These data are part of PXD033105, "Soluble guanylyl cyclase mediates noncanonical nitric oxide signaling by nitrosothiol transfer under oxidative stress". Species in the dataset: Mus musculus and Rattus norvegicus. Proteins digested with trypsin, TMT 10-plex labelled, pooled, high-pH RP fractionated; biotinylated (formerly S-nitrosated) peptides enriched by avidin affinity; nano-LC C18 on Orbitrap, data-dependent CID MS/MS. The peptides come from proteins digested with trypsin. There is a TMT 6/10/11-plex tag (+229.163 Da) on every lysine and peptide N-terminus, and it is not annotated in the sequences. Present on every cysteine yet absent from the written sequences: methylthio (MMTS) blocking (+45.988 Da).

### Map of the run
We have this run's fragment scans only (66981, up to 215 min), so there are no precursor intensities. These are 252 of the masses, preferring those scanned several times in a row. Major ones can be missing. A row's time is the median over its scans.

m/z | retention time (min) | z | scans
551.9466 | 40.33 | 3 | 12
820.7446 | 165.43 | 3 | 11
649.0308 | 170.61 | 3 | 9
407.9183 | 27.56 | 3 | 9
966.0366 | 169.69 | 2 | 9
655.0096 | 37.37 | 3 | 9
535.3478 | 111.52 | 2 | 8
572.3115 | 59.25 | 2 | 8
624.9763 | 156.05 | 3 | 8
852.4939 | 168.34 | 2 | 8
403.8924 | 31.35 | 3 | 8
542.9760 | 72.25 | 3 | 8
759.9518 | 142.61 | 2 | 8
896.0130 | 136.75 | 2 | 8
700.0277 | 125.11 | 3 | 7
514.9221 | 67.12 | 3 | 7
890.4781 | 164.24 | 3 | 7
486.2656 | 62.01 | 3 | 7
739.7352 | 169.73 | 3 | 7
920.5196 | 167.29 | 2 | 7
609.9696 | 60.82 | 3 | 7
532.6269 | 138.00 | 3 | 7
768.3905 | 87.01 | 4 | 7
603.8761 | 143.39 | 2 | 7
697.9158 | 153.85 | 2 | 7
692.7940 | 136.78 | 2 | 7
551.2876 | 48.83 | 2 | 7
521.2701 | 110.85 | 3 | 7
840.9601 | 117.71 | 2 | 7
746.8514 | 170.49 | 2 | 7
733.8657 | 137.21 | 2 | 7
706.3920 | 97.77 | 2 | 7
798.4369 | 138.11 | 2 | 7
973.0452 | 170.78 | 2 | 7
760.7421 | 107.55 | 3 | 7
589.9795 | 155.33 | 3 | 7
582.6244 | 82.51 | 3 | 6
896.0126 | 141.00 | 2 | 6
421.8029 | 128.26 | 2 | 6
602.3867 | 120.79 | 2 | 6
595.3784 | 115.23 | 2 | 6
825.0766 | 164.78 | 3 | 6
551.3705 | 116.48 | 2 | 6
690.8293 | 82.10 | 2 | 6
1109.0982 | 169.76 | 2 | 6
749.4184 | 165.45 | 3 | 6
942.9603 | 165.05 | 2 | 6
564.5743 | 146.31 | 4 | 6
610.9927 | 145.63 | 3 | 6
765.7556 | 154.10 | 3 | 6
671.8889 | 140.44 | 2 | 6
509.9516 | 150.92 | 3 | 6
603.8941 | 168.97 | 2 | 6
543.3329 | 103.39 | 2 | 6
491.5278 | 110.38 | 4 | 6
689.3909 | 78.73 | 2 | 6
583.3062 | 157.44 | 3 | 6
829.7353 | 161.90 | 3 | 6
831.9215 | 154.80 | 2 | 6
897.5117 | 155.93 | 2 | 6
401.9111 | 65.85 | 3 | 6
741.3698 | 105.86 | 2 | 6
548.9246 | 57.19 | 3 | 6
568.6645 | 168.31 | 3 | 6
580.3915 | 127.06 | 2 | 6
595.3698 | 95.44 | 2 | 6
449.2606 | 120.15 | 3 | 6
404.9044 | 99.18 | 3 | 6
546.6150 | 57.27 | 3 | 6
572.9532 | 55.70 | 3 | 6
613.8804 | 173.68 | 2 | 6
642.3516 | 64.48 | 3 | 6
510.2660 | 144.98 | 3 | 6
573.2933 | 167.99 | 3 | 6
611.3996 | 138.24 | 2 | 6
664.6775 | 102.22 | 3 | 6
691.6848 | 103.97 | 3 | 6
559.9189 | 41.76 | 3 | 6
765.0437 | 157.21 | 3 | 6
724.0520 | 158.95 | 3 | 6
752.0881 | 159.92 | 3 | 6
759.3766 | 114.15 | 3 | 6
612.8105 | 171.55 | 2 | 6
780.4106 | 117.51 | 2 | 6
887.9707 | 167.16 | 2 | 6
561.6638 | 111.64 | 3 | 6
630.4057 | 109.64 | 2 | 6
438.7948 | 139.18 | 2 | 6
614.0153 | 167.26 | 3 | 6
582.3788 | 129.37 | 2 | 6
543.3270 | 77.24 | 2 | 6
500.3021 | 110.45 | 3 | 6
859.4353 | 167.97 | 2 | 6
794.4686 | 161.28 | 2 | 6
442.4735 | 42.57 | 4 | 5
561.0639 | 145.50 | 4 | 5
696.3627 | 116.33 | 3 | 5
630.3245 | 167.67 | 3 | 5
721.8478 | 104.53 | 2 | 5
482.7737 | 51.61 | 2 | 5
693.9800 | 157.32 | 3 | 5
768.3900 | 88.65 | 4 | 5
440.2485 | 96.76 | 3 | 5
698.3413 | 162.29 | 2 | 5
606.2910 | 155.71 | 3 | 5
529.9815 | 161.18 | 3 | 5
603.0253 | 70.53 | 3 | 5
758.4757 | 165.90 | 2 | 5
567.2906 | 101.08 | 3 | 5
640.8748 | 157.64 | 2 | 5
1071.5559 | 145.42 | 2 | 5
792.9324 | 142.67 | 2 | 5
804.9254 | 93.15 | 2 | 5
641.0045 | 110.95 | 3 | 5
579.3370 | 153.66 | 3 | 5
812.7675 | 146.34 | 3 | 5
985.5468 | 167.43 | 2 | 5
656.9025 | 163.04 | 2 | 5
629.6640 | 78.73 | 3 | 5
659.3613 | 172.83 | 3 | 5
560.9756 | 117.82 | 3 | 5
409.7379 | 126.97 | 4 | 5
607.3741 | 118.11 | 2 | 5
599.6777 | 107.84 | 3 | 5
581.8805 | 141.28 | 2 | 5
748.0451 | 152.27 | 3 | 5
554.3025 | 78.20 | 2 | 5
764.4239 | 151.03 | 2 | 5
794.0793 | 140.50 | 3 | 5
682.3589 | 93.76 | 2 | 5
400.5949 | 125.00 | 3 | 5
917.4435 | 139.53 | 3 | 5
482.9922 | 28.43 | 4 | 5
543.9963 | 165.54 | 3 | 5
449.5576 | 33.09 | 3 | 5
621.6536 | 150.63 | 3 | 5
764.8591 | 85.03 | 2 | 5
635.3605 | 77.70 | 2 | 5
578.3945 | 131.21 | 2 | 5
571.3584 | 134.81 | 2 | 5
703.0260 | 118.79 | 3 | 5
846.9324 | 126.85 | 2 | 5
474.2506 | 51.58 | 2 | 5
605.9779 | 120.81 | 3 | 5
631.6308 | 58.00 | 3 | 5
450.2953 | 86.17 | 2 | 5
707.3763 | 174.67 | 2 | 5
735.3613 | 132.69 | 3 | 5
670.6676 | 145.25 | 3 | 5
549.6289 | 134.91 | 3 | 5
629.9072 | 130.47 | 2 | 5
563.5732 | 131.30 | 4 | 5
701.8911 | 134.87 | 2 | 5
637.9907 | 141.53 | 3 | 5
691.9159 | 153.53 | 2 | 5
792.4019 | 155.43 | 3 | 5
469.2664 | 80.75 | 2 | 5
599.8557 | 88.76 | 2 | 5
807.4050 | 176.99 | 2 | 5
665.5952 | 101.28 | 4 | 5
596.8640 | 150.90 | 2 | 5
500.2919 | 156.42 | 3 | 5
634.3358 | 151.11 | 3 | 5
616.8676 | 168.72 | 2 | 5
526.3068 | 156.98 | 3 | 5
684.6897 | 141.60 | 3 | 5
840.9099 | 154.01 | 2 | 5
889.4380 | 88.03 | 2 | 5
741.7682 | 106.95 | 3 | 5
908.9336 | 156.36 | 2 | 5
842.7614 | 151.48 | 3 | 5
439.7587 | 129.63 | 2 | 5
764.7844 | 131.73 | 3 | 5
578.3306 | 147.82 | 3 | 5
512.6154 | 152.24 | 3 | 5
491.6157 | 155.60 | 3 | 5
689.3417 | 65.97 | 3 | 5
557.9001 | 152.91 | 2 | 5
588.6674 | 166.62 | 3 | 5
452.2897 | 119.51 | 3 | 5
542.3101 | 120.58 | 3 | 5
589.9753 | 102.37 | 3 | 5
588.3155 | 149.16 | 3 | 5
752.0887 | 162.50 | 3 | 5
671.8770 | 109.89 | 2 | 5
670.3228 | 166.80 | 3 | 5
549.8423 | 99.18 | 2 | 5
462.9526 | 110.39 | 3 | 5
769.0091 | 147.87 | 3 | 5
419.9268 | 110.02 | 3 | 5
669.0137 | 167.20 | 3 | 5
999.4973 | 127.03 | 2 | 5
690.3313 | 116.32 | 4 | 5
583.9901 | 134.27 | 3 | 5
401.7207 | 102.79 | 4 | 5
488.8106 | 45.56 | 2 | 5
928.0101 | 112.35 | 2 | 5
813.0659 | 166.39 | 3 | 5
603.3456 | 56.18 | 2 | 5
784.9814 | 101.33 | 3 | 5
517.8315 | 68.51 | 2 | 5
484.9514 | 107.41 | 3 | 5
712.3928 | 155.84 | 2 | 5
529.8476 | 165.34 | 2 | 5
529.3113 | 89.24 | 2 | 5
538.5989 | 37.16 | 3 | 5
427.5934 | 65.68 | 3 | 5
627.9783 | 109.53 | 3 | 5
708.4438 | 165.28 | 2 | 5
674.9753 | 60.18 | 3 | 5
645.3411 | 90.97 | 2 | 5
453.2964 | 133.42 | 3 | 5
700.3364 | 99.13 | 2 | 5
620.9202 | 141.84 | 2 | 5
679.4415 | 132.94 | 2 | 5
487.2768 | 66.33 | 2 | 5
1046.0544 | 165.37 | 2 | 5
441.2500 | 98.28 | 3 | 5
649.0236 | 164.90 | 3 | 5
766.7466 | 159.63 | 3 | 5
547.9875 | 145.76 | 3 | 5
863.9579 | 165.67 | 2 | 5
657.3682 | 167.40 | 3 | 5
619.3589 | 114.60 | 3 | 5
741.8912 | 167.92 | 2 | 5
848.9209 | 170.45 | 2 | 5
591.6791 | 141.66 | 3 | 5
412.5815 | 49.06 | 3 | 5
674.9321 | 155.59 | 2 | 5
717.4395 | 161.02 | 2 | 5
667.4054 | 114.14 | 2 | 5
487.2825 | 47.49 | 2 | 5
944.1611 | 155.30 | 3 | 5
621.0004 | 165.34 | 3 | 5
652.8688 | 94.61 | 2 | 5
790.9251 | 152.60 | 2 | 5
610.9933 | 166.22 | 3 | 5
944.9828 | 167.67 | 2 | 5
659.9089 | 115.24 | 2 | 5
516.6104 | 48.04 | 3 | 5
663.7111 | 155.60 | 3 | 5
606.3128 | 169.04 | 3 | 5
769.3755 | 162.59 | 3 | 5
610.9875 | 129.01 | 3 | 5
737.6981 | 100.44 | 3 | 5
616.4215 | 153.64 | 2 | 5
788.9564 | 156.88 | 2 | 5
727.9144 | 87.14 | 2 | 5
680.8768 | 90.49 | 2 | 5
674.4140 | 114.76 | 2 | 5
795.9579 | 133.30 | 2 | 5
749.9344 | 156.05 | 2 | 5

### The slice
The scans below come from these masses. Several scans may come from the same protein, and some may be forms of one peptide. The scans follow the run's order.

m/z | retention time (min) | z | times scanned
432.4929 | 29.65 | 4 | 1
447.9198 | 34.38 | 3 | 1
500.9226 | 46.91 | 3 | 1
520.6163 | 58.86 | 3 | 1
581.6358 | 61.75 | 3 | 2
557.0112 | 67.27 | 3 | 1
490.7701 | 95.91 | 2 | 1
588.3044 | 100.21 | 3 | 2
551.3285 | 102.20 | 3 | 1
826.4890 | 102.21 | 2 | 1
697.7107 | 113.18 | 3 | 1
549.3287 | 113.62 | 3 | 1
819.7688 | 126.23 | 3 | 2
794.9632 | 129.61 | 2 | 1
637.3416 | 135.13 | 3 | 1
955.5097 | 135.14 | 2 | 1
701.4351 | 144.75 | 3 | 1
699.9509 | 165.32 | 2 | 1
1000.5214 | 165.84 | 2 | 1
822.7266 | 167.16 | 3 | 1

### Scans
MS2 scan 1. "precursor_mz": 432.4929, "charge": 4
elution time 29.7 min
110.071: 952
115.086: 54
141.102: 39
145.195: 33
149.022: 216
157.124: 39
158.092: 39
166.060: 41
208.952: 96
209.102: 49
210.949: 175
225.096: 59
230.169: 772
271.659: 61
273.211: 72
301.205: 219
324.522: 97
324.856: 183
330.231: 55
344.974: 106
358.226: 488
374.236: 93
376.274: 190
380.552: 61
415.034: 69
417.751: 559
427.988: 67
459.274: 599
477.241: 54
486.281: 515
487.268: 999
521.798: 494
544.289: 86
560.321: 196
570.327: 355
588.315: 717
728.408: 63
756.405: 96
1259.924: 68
What it could be:
1. AGETPAHSSAGRK, 99%
Ions assigned: 110.071 H immonium, 209.102 AH internal, 225.096 HS internal, 230.169 tag ion, 273.211 a1, 301.205 b1, 324.522 y7^3+, 330.231 a2, 358.226 b2, 374.236 y5^2+, 376.274 y1, 380.552 y9^3+, 417.751 y6^2+, 427.988 p-H2O^4+, 459.274 a3, 486.281 y7^2+, 487.268 b3, 521.798 y8^2+, 560.321 a4, 570.327 y9^2+, 588.315 b4, 728.408 a6, 756.405 b6

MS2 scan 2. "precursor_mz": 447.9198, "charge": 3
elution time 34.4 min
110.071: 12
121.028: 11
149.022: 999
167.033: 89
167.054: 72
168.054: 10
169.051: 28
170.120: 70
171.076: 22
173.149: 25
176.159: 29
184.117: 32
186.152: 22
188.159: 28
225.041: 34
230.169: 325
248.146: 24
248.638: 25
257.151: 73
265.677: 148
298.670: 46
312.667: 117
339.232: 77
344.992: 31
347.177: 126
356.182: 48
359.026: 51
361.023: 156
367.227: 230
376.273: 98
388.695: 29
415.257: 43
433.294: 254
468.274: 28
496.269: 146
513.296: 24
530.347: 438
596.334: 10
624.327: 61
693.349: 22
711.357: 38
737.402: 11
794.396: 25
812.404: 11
What it could be:
1. HEQSTPGK, 99%
Ions assigned: 110.071 H immonium, 184.117 b1^2+, 230.169 tag ion, 248.638 b2^2+, 265.677 y3^2+, 312.667 b3^2+, 339.232 a1, 347.177 b4-H2O^2+, 356.182 b4^2+, 367.227 b1, 376.273 y1, 433.294 y2, 468.274 a2, 496.269 b2, 530.347 y3, 596.334 a3, 624.327 b3, 693.349 b4-H2O, 711.357 b4, 794.396 b5-H2O, 812.404 b5

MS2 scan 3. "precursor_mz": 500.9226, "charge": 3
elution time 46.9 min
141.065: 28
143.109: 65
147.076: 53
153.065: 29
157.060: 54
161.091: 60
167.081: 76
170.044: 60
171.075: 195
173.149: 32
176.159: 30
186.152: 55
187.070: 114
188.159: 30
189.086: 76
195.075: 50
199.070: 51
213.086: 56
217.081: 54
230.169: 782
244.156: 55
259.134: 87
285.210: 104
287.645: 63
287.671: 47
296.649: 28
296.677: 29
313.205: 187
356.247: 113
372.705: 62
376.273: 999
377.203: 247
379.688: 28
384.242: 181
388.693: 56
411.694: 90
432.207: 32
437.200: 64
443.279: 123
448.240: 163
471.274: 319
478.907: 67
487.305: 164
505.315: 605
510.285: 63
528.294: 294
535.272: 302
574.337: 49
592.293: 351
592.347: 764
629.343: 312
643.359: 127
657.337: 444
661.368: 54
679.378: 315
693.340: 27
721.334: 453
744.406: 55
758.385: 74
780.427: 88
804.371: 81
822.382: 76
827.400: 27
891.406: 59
What it could be:
1. M[Oxidation]ASGETSSEK, 99%
Ions assigned: 161.091 TS-CO internal, 171.075 TS-H2O internal, 187.070 GE internal, 189.086 TS internal, 199.070 SE-H2O internal, 217.081 SE internal, 230.169 tag ion, 244.156 y2-H2O^2+, 287.671 y3-H2O^2+, 296.677 y3^2+, 376.273 y1, 377.203 b1, 384.242 b2-CH4SO, 448.240 b2, 471.274 b3-CH4SO, 487.305 y2-H2O, 505.315 y2, 528.294 b4-CH4SO, 535.272 b3, 574.337 y3-H2O, 592.293 b4, 592.347 y3, 657.337 b5-CH4SO, 661.368 y4-H2O, 679.378 y4, 693.340 a5, 721.334 b5, 758.385 b6-CH4SO, 780.427 y5, 804.371 b6-H2O, 822.382 b6, 891.406 b7-H2O

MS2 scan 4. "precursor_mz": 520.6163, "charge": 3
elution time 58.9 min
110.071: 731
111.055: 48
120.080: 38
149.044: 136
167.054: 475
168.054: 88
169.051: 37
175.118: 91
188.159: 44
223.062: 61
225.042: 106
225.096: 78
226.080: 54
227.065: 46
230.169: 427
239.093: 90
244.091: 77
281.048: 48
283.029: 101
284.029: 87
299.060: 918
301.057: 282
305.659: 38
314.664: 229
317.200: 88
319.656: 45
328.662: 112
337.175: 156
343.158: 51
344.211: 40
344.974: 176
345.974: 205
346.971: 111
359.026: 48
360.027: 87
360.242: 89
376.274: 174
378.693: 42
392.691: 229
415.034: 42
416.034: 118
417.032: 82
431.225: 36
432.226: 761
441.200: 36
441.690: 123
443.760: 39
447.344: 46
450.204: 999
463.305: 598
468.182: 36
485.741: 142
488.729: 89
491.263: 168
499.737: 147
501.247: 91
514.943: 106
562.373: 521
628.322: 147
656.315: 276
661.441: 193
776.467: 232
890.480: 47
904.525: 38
What it could be:
1. SDSHQDVVSK, 99%
Ions assigned: 110.071 H immonium, 225.096 SH internal, 230.169 tag ion, 244.091 QD internal, 317.200 b1, 319.656 b4-H2O^2+, 328.662 b4^2+, 343.158 QDV internal, 376.274 y1, 392.691 b5^2+, 432.226 b2, 441.200 b6-H2O^2+, 441.690 b6-NH3^2+, 443.760 y6-H2O^2+, 450.204 b6^2+, 463.305 y2, 468.182 DSHQ internal, 491.263 a3, 499.737 b7^2+, 501.247 b3-H2O, 514.943 p-NH3^3+, 562.373 y3, 628.322 a4, 656.315 b4, 661.441 y4, 776.467 y5, 904.525 y6

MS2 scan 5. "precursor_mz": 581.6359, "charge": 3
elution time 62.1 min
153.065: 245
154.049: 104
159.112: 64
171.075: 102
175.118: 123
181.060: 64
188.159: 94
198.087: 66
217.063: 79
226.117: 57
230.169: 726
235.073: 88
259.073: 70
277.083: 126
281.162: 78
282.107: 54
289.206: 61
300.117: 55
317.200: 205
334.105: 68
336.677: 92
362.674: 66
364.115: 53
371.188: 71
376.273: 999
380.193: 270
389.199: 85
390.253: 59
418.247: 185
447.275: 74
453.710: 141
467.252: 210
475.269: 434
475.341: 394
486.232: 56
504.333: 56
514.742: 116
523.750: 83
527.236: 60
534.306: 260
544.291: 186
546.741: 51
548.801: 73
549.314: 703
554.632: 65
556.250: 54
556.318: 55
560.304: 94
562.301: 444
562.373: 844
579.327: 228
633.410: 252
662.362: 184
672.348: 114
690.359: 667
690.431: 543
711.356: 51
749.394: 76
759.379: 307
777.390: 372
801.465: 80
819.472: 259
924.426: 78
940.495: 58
What it could be:
1. STGSQSM[Oxidation]EGASVK, 99%
Ions assigned: 217.063 SM[Oxidation]-H2O internal, 230.169 tag ion, 235.073 SM[Oxidation] internal, 259.073 M[Oxidation]E-H2O internal, 277.083 M[Oxidation]E internal, 289.206 a1, 317.200 b1, 334.105 M[Oxidation]EG internal, 364.115 SM[Oxidation]E internal, 376.273 y1, 390.253 a2, 418.247 b2, 447.275 a3, 475.269 b3, 475.341 y2, 534.306 a4, 544.291 b4-H2O, 560.304 p-CH4SO^3+, 562.301 b4, 562.373 y3, 633.410 y4, 662.362 a5, 672.348 b5-H2O, 690.359 b5, 690.431 y5, 749.394 a6, 759.379 b6-H2O, 777.390 b6, 801.465 y6-H2O, 819.472 y6, 924.426 b7

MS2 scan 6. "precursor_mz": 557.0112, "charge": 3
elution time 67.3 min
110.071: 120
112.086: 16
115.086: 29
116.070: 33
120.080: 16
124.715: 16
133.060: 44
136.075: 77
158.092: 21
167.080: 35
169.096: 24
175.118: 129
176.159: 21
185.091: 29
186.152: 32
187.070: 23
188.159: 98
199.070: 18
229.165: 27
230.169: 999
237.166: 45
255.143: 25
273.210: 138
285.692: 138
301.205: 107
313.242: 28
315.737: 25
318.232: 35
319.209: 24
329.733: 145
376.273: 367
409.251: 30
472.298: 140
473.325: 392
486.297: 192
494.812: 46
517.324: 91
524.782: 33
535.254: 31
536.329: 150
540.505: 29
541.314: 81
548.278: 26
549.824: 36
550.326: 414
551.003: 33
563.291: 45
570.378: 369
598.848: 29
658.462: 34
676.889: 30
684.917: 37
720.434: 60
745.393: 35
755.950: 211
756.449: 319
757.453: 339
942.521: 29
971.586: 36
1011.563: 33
What it could be:
1. AKPSEQPPK, 99%
Ions assigned: 167.080 PS-H2O internal, 185.091 PS internal, 230.169 tag ion, 237.166 y2^2+, 273.210 a1, 285.692 y3^2+, 301.205 b1, 329.733 b2^2+, 376.273 y1, 473.325 y2, 486.297 b5^2+, 550.326 b6^2+, 551.003 p-H2O^3+, 570.378 y3, 598.848 b7^2+, 658.462 b2, 684.917 y8^2+, 971.586 b5, 1011.563 y7

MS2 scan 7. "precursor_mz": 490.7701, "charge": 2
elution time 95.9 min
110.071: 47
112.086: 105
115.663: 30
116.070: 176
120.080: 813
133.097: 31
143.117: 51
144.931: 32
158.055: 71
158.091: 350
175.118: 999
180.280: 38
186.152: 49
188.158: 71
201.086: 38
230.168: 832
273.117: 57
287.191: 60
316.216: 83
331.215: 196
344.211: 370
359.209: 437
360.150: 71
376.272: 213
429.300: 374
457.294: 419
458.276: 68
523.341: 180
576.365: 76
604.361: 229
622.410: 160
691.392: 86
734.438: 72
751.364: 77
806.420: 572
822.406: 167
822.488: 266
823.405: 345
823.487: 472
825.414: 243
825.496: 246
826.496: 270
What it could be:
1. GGLFSDR, 98%
Ions assigned: 112.086 R-NH3 immonium, 120.080 F immonium, 158.091 y1-NH3, 175.118 y1, 230.168 tag ion, 273.117 y2-NH3, 287.191 b1, 316.216 a2, 344.211 b2, 360.150 y3-NH3, 429.300 a3, 457.294 b3, 576.365 a4, 604.361 b4, 691.392 b5, 806.420 b6

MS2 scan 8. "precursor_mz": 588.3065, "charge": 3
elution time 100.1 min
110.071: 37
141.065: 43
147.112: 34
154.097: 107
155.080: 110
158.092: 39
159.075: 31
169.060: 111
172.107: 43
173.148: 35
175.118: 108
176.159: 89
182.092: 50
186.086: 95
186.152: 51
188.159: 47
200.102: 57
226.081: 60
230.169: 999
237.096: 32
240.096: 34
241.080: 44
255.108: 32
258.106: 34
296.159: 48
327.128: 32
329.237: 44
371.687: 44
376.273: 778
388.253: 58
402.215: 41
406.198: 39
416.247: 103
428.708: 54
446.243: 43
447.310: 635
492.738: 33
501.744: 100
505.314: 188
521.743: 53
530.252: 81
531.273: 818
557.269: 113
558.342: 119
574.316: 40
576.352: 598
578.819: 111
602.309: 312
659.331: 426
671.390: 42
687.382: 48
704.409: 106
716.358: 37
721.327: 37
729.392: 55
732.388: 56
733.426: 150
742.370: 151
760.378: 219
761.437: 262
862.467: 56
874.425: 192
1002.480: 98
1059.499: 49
What it could be:
1. WDAGTNQGQEAK, 99%
Ions assigned: 141.065 GT-H2O internal, 158.092 QG-CO internal, 159.075 GT internal, 186.086 QG internal, 230.169 tag ion, 240.096 QE-H2O internal, 258.106 QE internal, 376.273 y1, 388.253 a1, 416.247 b1, 447.310 y2, 531.273 b2, 558.342 y3-H2O, 574.316 a3, 576.352 y3, 602.309 b3, 659.331 b4, 687.382 y4-NH3, 704.409 y4, 732.388 a5, 742.370 b5-H2O, 760.378 b5, 761.437 y5, 874.425 b6, 1002.480 b7, 1059.499 b8

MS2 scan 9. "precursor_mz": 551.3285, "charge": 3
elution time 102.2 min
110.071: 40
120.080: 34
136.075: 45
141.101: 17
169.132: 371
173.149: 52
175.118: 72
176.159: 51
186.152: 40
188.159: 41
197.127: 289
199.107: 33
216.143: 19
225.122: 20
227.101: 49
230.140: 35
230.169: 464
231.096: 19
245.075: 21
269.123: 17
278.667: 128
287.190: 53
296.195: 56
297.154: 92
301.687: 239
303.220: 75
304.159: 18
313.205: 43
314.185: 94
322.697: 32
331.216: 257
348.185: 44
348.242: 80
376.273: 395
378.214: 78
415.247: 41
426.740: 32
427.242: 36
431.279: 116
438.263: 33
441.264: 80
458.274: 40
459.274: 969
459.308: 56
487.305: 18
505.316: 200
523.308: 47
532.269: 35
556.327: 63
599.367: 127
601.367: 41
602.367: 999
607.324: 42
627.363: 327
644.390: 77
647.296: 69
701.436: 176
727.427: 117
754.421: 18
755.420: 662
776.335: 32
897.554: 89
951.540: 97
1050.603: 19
What it could be:
1. TQPAQPVVPEK, 99%
Ions assigned: 169.132 PV-CO internal, 197.127 PV internal, 199.107 PE-CO internal, 227.101 PE internal, 230.169 tag ion, 296.195 PVV internal, 297.154 QPA internal, 301.687 y3^2+, 303.220 a1, 331.216 b1, 376.273 y1, 431.279 a2, 441.264 b2-H2O, 459.274 b2, 487.305 y2-H2O, 505.316 y2, 556.327 b3, 599.367 a4, 602.367 y3, 627.363 b4, 701.436 y4, 727.427 a5, 755.420 b5, 897.554 y6, 951.540 b7, 1050.603 b8

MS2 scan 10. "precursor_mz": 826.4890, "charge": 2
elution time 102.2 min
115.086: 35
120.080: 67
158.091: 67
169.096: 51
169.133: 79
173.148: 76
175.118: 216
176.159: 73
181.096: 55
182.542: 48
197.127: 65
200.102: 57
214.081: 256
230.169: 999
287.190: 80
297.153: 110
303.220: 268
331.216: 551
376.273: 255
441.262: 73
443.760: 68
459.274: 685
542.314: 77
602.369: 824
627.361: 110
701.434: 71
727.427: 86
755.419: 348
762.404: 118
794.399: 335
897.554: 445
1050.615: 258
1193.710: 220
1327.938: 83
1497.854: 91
Same neutral mass as scan 9, at another charge and at about the same time. Shared peaks include scan 9's b2, b4, b5, b8, y1, y3, y4 and y6.
What it could be:
1. TQPAQPVVPEK, 99%
Ions assigned: 169.096 PA internal, 169.133 PV-CO internal, 197.127 PV internal, 200.102 AQ internal, 230.169 tag ion, 297.153 QPA internal, 303.220 a1, 331.216 b1, 376.273 y1, 441.262 b2-H2O, 459.274 b2, 602.369 y3, 627.361 b4, 701.434 y4, 727.427 a5, 755.419 b5, 897.554 y6, 1050.615 b8, 1193.710 y9

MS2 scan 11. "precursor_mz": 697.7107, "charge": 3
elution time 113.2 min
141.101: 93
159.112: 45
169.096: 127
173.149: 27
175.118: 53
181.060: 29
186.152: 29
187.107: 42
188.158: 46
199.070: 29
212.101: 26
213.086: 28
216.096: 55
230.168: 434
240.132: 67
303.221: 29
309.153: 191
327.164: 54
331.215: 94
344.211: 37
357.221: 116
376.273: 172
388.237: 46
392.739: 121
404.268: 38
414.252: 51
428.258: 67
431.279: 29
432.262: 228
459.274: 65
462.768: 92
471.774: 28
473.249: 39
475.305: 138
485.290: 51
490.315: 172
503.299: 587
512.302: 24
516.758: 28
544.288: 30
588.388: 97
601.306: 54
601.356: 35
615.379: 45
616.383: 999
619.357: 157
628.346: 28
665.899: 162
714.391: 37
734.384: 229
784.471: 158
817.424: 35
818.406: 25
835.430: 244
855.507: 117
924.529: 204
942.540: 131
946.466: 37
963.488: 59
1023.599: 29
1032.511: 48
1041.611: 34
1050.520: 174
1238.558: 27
What it could be:
1. TTALPAASVSQTDENK, 99%
Ions assigned: 141.101 PA-CO internal, 159.112 SV-CO internal, 169.096 PA internal, 187.107 SV internal, 216.096 SQ internal, 230.168 tag ion, 240.132 PAA internal, 303.221 a1, 327.164 PAAS internal, 331.215 b1, 376.273 y1, 404.268 a2, 414.252 b2-H2O, 432.262 b2, 475.305 a3, 485.290 b3-H2O, 490.315 y2, 503.299 b3, 516.758 y7-H2O^2+, 588.388 a4, 616.383 b4, 619.357 y3, 734.384 y4, 784.471 b6, 817.424 y5-H2O, 818.406 y5-NH3, 835.430 y5, 855.507 b7, 924.529 b8-H2O, 942.540 b8, 946.466 y6-NH3, 963.488 y6, 1023.599 b9-H2O, 1032.511 y7-H2O, 1041.611 b9, 1050.520 y7

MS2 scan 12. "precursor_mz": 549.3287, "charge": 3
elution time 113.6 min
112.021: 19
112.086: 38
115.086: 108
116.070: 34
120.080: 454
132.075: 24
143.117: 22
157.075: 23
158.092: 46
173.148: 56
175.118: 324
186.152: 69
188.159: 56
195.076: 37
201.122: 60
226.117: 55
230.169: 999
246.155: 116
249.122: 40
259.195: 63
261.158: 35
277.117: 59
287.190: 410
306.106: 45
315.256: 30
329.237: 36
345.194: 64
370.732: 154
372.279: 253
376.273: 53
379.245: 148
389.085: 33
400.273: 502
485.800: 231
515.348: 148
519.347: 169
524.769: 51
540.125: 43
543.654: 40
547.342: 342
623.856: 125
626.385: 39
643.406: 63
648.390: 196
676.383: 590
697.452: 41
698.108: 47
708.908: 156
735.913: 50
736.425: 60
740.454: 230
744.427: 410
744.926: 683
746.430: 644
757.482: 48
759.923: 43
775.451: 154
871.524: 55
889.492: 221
What it could be:
1. GLFEVNPQKR, 99%
Ions assigned: 112.086 R-NH3 immonium, 120.080 F immonium, 158.092 y1-NH3, 175.118 y1, 226.117 PQ internal, 230.169 tag ion, 249.122 FE-CO internal, 259.195 a1, 261.158 LF internal, 277.117 FE internal, 287.190 b1, 370.732 y4-NH3^2+, 372.279 a2, 379.245 y4^2+, 400.273 b2, 485.800 y6^2+, 515.348 y2-NH3, 519.347 a3, 543.654 p-NH3^3+, 547.342 b3, 623.856 y8^2+, 643.406 y3-NH3, 648.390 a4, 676.383 b4, 736.425 b9^2+, 740.454 y4-NH3, 757.482 y4, 775.451 b5, 871.524 y5, 889.492 b6

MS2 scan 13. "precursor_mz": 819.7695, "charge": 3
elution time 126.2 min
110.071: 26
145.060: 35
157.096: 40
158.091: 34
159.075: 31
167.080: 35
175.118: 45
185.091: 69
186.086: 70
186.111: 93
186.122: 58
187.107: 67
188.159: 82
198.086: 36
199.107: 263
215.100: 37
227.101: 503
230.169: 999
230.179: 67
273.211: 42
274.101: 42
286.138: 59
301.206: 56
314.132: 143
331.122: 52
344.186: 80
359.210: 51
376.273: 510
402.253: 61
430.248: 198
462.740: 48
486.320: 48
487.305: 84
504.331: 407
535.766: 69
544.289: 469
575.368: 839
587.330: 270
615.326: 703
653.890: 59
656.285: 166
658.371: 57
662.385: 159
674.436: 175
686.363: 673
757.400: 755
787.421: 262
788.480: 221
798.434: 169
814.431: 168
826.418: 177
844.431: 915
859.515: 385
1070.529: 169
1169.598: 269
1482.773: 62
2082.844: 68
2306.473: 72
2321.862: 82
What it could be:
1. AENAAASPEVGSADVANVAQK, 99%
Ions assigned: 145.060 GS internal, 157.096 VG internal, 158.091 NA-CO internal, 159.075 AS internal, 167.080 SP-H2O internal, 185.091 SP internal, 186.086 NA internal, 187.107 DV-CO internal, 199.107 PE-CO internal, 215.100 DV internal, 227.101 PE internal, 230.169 tag ion, 273.211 a1, 274.101 SAD internal, 286.138 EVG internal, 301.206 b1, 314.132 SPE internal, 331.122 GSAD internal, 376.273 y1, 402.253 a2, 430.248 b2, 486.320 y2-H2O, 487.305 y2-NH3, 504.331 y2, 544.289 b3, 575.368 y3, 587.330 a4, 615.326 b4, 658.371 a5, 674.436 y4, 686.363 b5, 757.400 b6, 788.480 y5, 798.434 y14-H2O^2+, 826.418 b7-H2O, 844.431 b7, 859.515 y6, 1070.529 b9, 1169.598 b10

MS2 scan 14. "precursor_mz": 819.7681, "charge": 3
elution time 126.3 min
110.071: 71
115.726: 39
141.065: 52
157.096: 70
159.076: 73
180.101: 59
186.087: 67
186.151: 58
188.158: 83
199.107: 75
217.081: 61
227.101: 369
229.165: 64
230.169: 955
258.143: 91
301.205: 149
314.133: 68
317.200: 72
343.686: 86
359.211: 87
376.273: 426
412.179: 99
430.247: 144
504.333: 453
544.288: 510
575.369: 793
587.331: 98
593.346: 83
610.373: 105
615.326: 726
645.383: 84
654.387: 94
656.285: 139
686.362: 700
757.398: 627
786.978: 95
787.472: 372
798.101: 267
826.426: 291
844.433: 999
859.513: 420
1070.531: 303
The same precursor as scan 13 and at about the same time. Shared peaks include that scan's b5, b6, b7, b9, y1, y2, y3 and y6.
What it could be:
1. AENAAASPEVGSADVANVAQK, 99%
Ions assigned: 141.065 AS-H2O internal, 157.096 VG internal, 159.076 AS internal, 186.087 NA internal, 199.107 PE-CO internal, 227.101 PE internal, 230.169 tag ion, 301.205 b1, 314.133 SPE internal, 376.273 y1, 430.247 b2, 504.333 y2, 544.288 b3, 575.369 y3, 587.331 a4, 615.326 b4, 686.362 b5, 757.398 b6, 826.426 b7-H2O, 844.433 b7, 859.513 y6, 1070.531 b9

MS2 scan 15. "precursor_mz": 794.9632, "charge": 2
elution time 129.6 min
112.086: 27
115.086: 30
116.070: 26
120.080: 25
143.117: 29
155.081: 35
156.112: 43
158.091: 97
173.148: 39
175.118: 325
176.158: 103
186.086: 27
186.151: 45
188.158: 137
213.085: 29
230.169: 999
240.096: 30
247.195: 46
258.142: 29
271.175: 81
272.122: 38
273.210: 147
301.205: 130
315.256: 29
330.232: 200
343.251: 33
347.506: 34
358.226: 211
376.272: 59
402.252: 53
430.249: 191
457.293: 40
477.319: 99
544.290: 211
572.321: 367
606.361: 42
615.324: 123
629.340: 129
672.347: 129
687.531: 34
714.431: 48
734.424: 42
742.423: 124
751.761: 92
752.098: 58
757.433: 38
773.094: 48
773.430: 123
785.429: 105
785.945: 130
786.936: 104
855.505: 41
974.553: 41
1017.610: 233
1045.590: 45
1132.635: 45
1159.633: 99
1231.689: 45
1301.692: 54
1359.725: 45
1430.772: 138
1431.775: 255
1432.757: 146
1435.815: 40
What it could be:
1. QVDGLIQETK, 99%
Ions assigned: 230.169 tag ion, 272.122 VDG internal, 330.232 a1, 358.226 b1, 376.272 y1, 457.293 b2, 477.319 y2, 572.321 b3, 606.361 y3, 629.340 b4, 714.431 a5, 734.424 y4, 742.423 b5, 855.505 b6, 1017.610 y7, 1132.635 y8, 1231.689 y9

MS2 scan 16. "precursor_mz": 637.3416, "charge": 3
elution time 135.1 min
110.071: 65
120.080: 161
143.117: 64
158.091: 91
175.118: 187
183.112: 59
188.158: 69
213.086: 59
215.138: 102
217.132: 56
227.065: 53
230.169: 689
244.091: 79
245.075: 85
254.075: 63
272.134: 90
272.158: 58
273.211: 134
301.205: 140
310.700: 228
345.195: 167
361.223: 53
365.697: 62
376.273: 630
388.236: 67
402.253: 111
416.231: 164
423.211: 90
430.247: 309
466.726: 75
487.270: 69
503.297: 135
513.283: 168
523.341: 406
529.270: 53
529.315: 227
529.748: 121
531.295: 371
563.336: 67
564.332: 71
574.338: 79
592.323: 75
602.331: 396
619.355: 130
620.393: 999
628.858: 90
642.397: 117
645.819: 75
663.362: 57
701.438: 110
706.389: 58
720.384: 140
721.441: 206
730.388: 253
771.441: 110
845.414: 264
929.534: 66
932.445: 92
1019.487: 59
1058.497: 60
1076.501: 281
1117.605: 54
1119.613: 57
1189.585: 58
What it could be:
1. AETAQDSSGLTPFK, 99%
Ions assigned: 120.080 F immonium, 215.138 LT internal, 230.169 tag ion, 244.091 QD internal, 272.158 GLT internal, 273.211 a1, 301.205 b1, 310.700 y3^2+, 361.223 y4^2+, 376.273 y1, 402.253 a2, 430.247 b2, 503.297 a3, 513.283 b3-H2O, 523.341 y2, 531.295 b3, 574.338 a4, 602.331 b4, 620.393 y3, 721.441 y4, 730.388 b5, 845.414 b6, 932.445 b7, 1019.487 b8, 1058.497 b9-H2O, 1076.501 b9, 1189.585 b10

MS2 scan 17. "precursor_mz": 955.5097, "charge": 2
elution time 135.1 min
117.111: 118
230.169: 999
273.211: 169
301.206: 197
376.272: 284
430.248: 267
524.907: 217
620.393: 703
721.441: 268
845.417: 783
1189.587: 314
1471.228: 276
The same neutral mass as scan 16, in a different charge state and at about the same time. Shared peaks include scan 16's b1, b2, b6, b10, y1, y3 and y4.
What it could be:
1. AETAQDSSGLTPFK, 90%
Ions assigned: 230.169 tag ion, 273.211 a1, 301.206 b1, 376.272 y1, 430.248 b2, 620.393 y3, 721.441 y4, 845.417 b6, 1189.587 b10

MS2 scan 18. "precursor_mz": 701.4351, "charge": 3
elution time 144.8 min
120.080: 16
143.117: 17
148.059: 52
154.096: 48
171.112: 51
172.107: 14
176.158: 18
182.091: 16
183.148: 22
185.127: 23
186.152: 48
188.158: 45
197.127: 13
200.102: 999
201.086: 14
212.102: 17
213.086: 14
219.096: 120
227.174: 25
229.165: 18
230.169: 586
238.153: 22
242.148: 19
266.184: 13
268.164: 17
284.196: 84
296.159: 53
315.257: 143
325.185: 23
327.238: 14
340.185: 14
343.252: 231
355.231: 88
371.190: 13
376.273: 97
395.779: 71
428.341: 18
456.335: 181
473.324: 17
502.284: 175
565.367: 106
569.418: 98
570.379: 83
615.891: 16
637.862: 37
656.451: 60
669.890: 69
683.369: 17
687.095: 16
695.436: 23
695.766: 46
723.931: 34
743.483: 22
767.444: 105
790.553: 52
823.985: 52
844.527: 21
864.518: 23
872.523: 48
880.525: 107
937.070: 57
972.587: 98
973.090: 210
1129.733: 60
What it could be:
1. LLLSSETPIEGKK, 99%
Ions assigned: 230.169 tag ion, 315.257 a1, 340.185 PIE internal, 343.252 b1, 376.273 y1, 395.779 y3^2+, 428.341 a2, 456.335 b2, 565.367 y6^2+, 569.418 b3, 615.891 y7^2+, 656.451 b4, 695.436 p-H2O^3+, 695.766 p-NH3^3+, 723.931 y9^2+, 743.483 b5, 767.444 y10^2+, 790.553 y3, 823.985 y11^2+, 844.527 a6, 872.523 b6, 880.525 y12^2+, 1129.733 y6

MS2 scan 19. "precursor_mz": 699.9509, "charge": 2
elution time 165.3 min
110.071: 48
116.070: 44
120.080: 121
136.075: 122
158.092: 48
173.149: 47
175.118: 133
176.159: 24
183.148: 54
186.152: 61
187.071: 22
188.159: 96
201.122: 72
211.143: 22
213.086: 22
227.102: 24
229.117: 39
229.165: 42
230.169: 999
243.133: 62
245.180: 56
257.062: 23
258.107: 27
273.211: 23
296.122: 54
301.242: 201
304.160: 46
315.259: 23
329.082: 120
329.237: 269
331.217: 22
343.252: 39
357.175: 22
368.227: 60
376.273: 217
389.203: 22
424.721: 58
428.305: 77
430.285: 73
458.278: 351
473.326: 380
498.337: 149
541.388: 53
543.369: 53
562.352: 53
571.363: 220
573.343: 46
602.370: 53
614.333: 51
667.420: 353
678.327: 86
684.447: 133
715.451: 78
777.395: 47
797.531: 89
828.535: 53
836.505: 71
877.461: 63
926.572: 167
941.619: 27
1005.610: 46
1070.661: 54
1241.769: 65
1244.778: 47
What it could be:
1. VELILEPK, 99%
Ions assigned: 230.169 tag ion, 301.242 a1, 329.237 b1, 376.273 y1, 430.285 a2, 458.278 b2, 473.326 y2, 543.369 a3, 571.363 b3, 602.370 y3, 684.447 b4, 715.451 y4, 797.531 b5, 828.535 y5, 926.572 b6, 941.619 y6, 1005.610 b7-H2O, 1070.661 y7

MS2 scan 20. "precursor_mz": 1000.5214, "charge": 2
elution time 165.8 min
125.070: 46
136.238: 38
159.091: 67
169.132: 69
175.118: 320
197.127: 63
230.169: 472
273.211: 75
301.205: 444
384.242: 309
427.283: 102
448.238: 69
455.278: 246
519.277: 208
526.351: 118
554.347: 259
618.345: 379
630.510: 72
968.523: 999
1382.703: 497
What it could be:
1. AM[Oxidation]AVPWEGGPVLSAVDR, 90%
Ions assigned: 159.091 W immonium, 169.132 VP-CO internal, 175.118 y1, 197.127 VP internal, 230.169 tag ion, 273.211 a1, 301.205 b1, 384.242 b2-CH4SO, 448.238 b2, 455.278 b3-CH4SO, 519.277 b3, 554.347 b4-CH4SO, 618.345 b4, 968.523 p-CH4SO^2+, 1382.703 y13

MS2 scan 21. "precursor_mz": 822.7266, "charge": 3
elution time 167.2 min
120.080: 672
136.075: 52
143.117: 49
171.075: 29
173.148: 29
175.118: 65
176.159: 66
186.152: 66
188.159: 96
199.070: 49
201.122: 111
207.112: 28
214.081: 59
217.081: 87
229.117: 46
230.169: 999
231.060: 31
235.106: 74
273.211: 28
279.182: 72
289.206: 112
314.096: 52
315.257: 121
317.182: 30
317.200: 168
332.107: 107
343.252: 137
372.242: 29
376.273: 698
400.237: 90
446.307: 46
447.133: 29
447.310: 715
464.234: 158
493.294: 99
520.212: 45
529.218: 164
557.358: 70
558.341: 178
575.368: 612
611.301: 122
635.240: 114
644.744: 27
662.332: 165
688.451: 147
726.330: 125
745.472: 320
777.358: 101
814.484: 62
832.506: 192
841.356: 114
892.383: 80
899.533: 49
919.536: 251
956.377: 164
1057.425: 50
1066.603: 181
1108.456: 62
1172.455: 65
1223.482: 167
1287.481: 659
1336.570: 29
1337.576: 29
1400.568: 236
What it could be:
1. SM[Oxidation]FDDDTDDIFSSGLQAK, 99%
Ions assigned: 120.080 F immonium, 199.070 DT-H2O internal, 201.122 DI-CO internal, 207.112 FS-CO internal, 217.081 DT internal, 229.117 DI internal, 230.169 tag ion, 231.060 DD internal, 235.106 FS internal, 289.206 a1, 314.096 DDT-H2O internal, 317.200 b1, 332.107 DDT internal, 376.273 y1, 400.237 b2-CH4SO, 447.133 DDDT internal, 447.310 y2, 464.234 b2, 557.358 y3-H2O, 558.341 y3-NH3, 575.368 y3, 611.301 b3, 662.332 b4-CH4SO, 688.451 y4, 726.330 b4, 745.472 y5, 777.358 b5-CH4SO, 832.506 y6, 841.356 b5, 892.383 b6-CH4SO, 919.536 y7, 956.377 b6, 1057.425 b7, 1066.603 y8, 1108.456 b8-CH4SO, 1172.455 b8, 1223.482 b9-CH4SO, 1287.481 b9, 1336.570 b10-CH4SO, 1337.576 b10-CH4SO iso1, 1400.568 b10

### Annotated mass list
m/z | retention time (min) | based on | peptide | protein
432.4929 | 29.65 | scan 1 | AGETPAHSSAGRK | Washc2
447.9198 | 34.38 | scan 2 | HEQSTPGK | Washc2
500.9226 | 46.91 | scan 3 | M[Oxidation]ASGETSSEK | Washc2
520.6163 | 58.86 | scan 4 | SDSHQDVVSK | Washc2
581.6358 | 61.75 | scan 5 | STGSQSM[Oxidation]EGASVK | Washc2
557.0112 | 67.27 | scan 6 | AKPSEQPPK | Washc2
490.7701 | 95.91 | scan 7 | GGLFSDR | Washc2
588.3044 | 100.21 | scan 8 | WDAGTNQGQEAK | Washc2
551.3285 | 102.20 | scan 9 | TQPAQPVVPEK | Washc2
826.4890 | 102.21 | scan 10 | TQPAQPVVPEK | Washc2
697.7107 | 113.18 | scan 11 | TTALPAASVSQTDENK | Washc2
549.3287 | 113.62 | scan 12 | GLFEVNPQKR | Apmap
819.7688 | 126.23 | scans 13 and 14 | AENAAASPEVGSADVANVAQK | Washc2
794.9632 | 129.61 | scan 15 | QVDGLIQETK | Washc2
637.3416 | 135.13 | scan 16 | AETAQDSSGLTPFK | Washc2
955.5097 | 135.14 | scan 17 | AETAQDSSGLTPFK | Washc2
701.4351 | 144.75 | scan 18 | LLLSSETPIEGKK | Apmap
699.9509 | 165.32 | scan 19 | VELILEPK | Washc2
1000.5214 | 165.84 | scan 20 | AM[Oxidation]AVPWEGGPVLSAVDR | Washc2
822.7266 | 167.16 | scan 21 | SM[Oxidation]FDDDTDDIFSSGLQAK | Washc2

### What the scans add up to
- Scans 1, 2, 3, 4, 5, 6, 7, 8, 9, 10, 11, 13, 14, 15, 16, 17, 19, 20 and 21: 16 peptides of WASH complex subunit 2 (Washc2, Q80X08, Rattus norvegicus). These scans cover residues 63-72, 168-175, 348-354, 423-430, 487-502, 595-603, 637-648, 738-758, 886-896, 921-934, 1075-1101, 1127-1152, 1207-1216 and 1276-1293 of its 1328 residues.
- Scans 12 and 18: 2 peptides of Adipocyte plasma membrane-associated protein (Apmap, Q7TP48, Rattus norvegicus). These scans cover residues 131-140 and 144-156 of its 376 residues.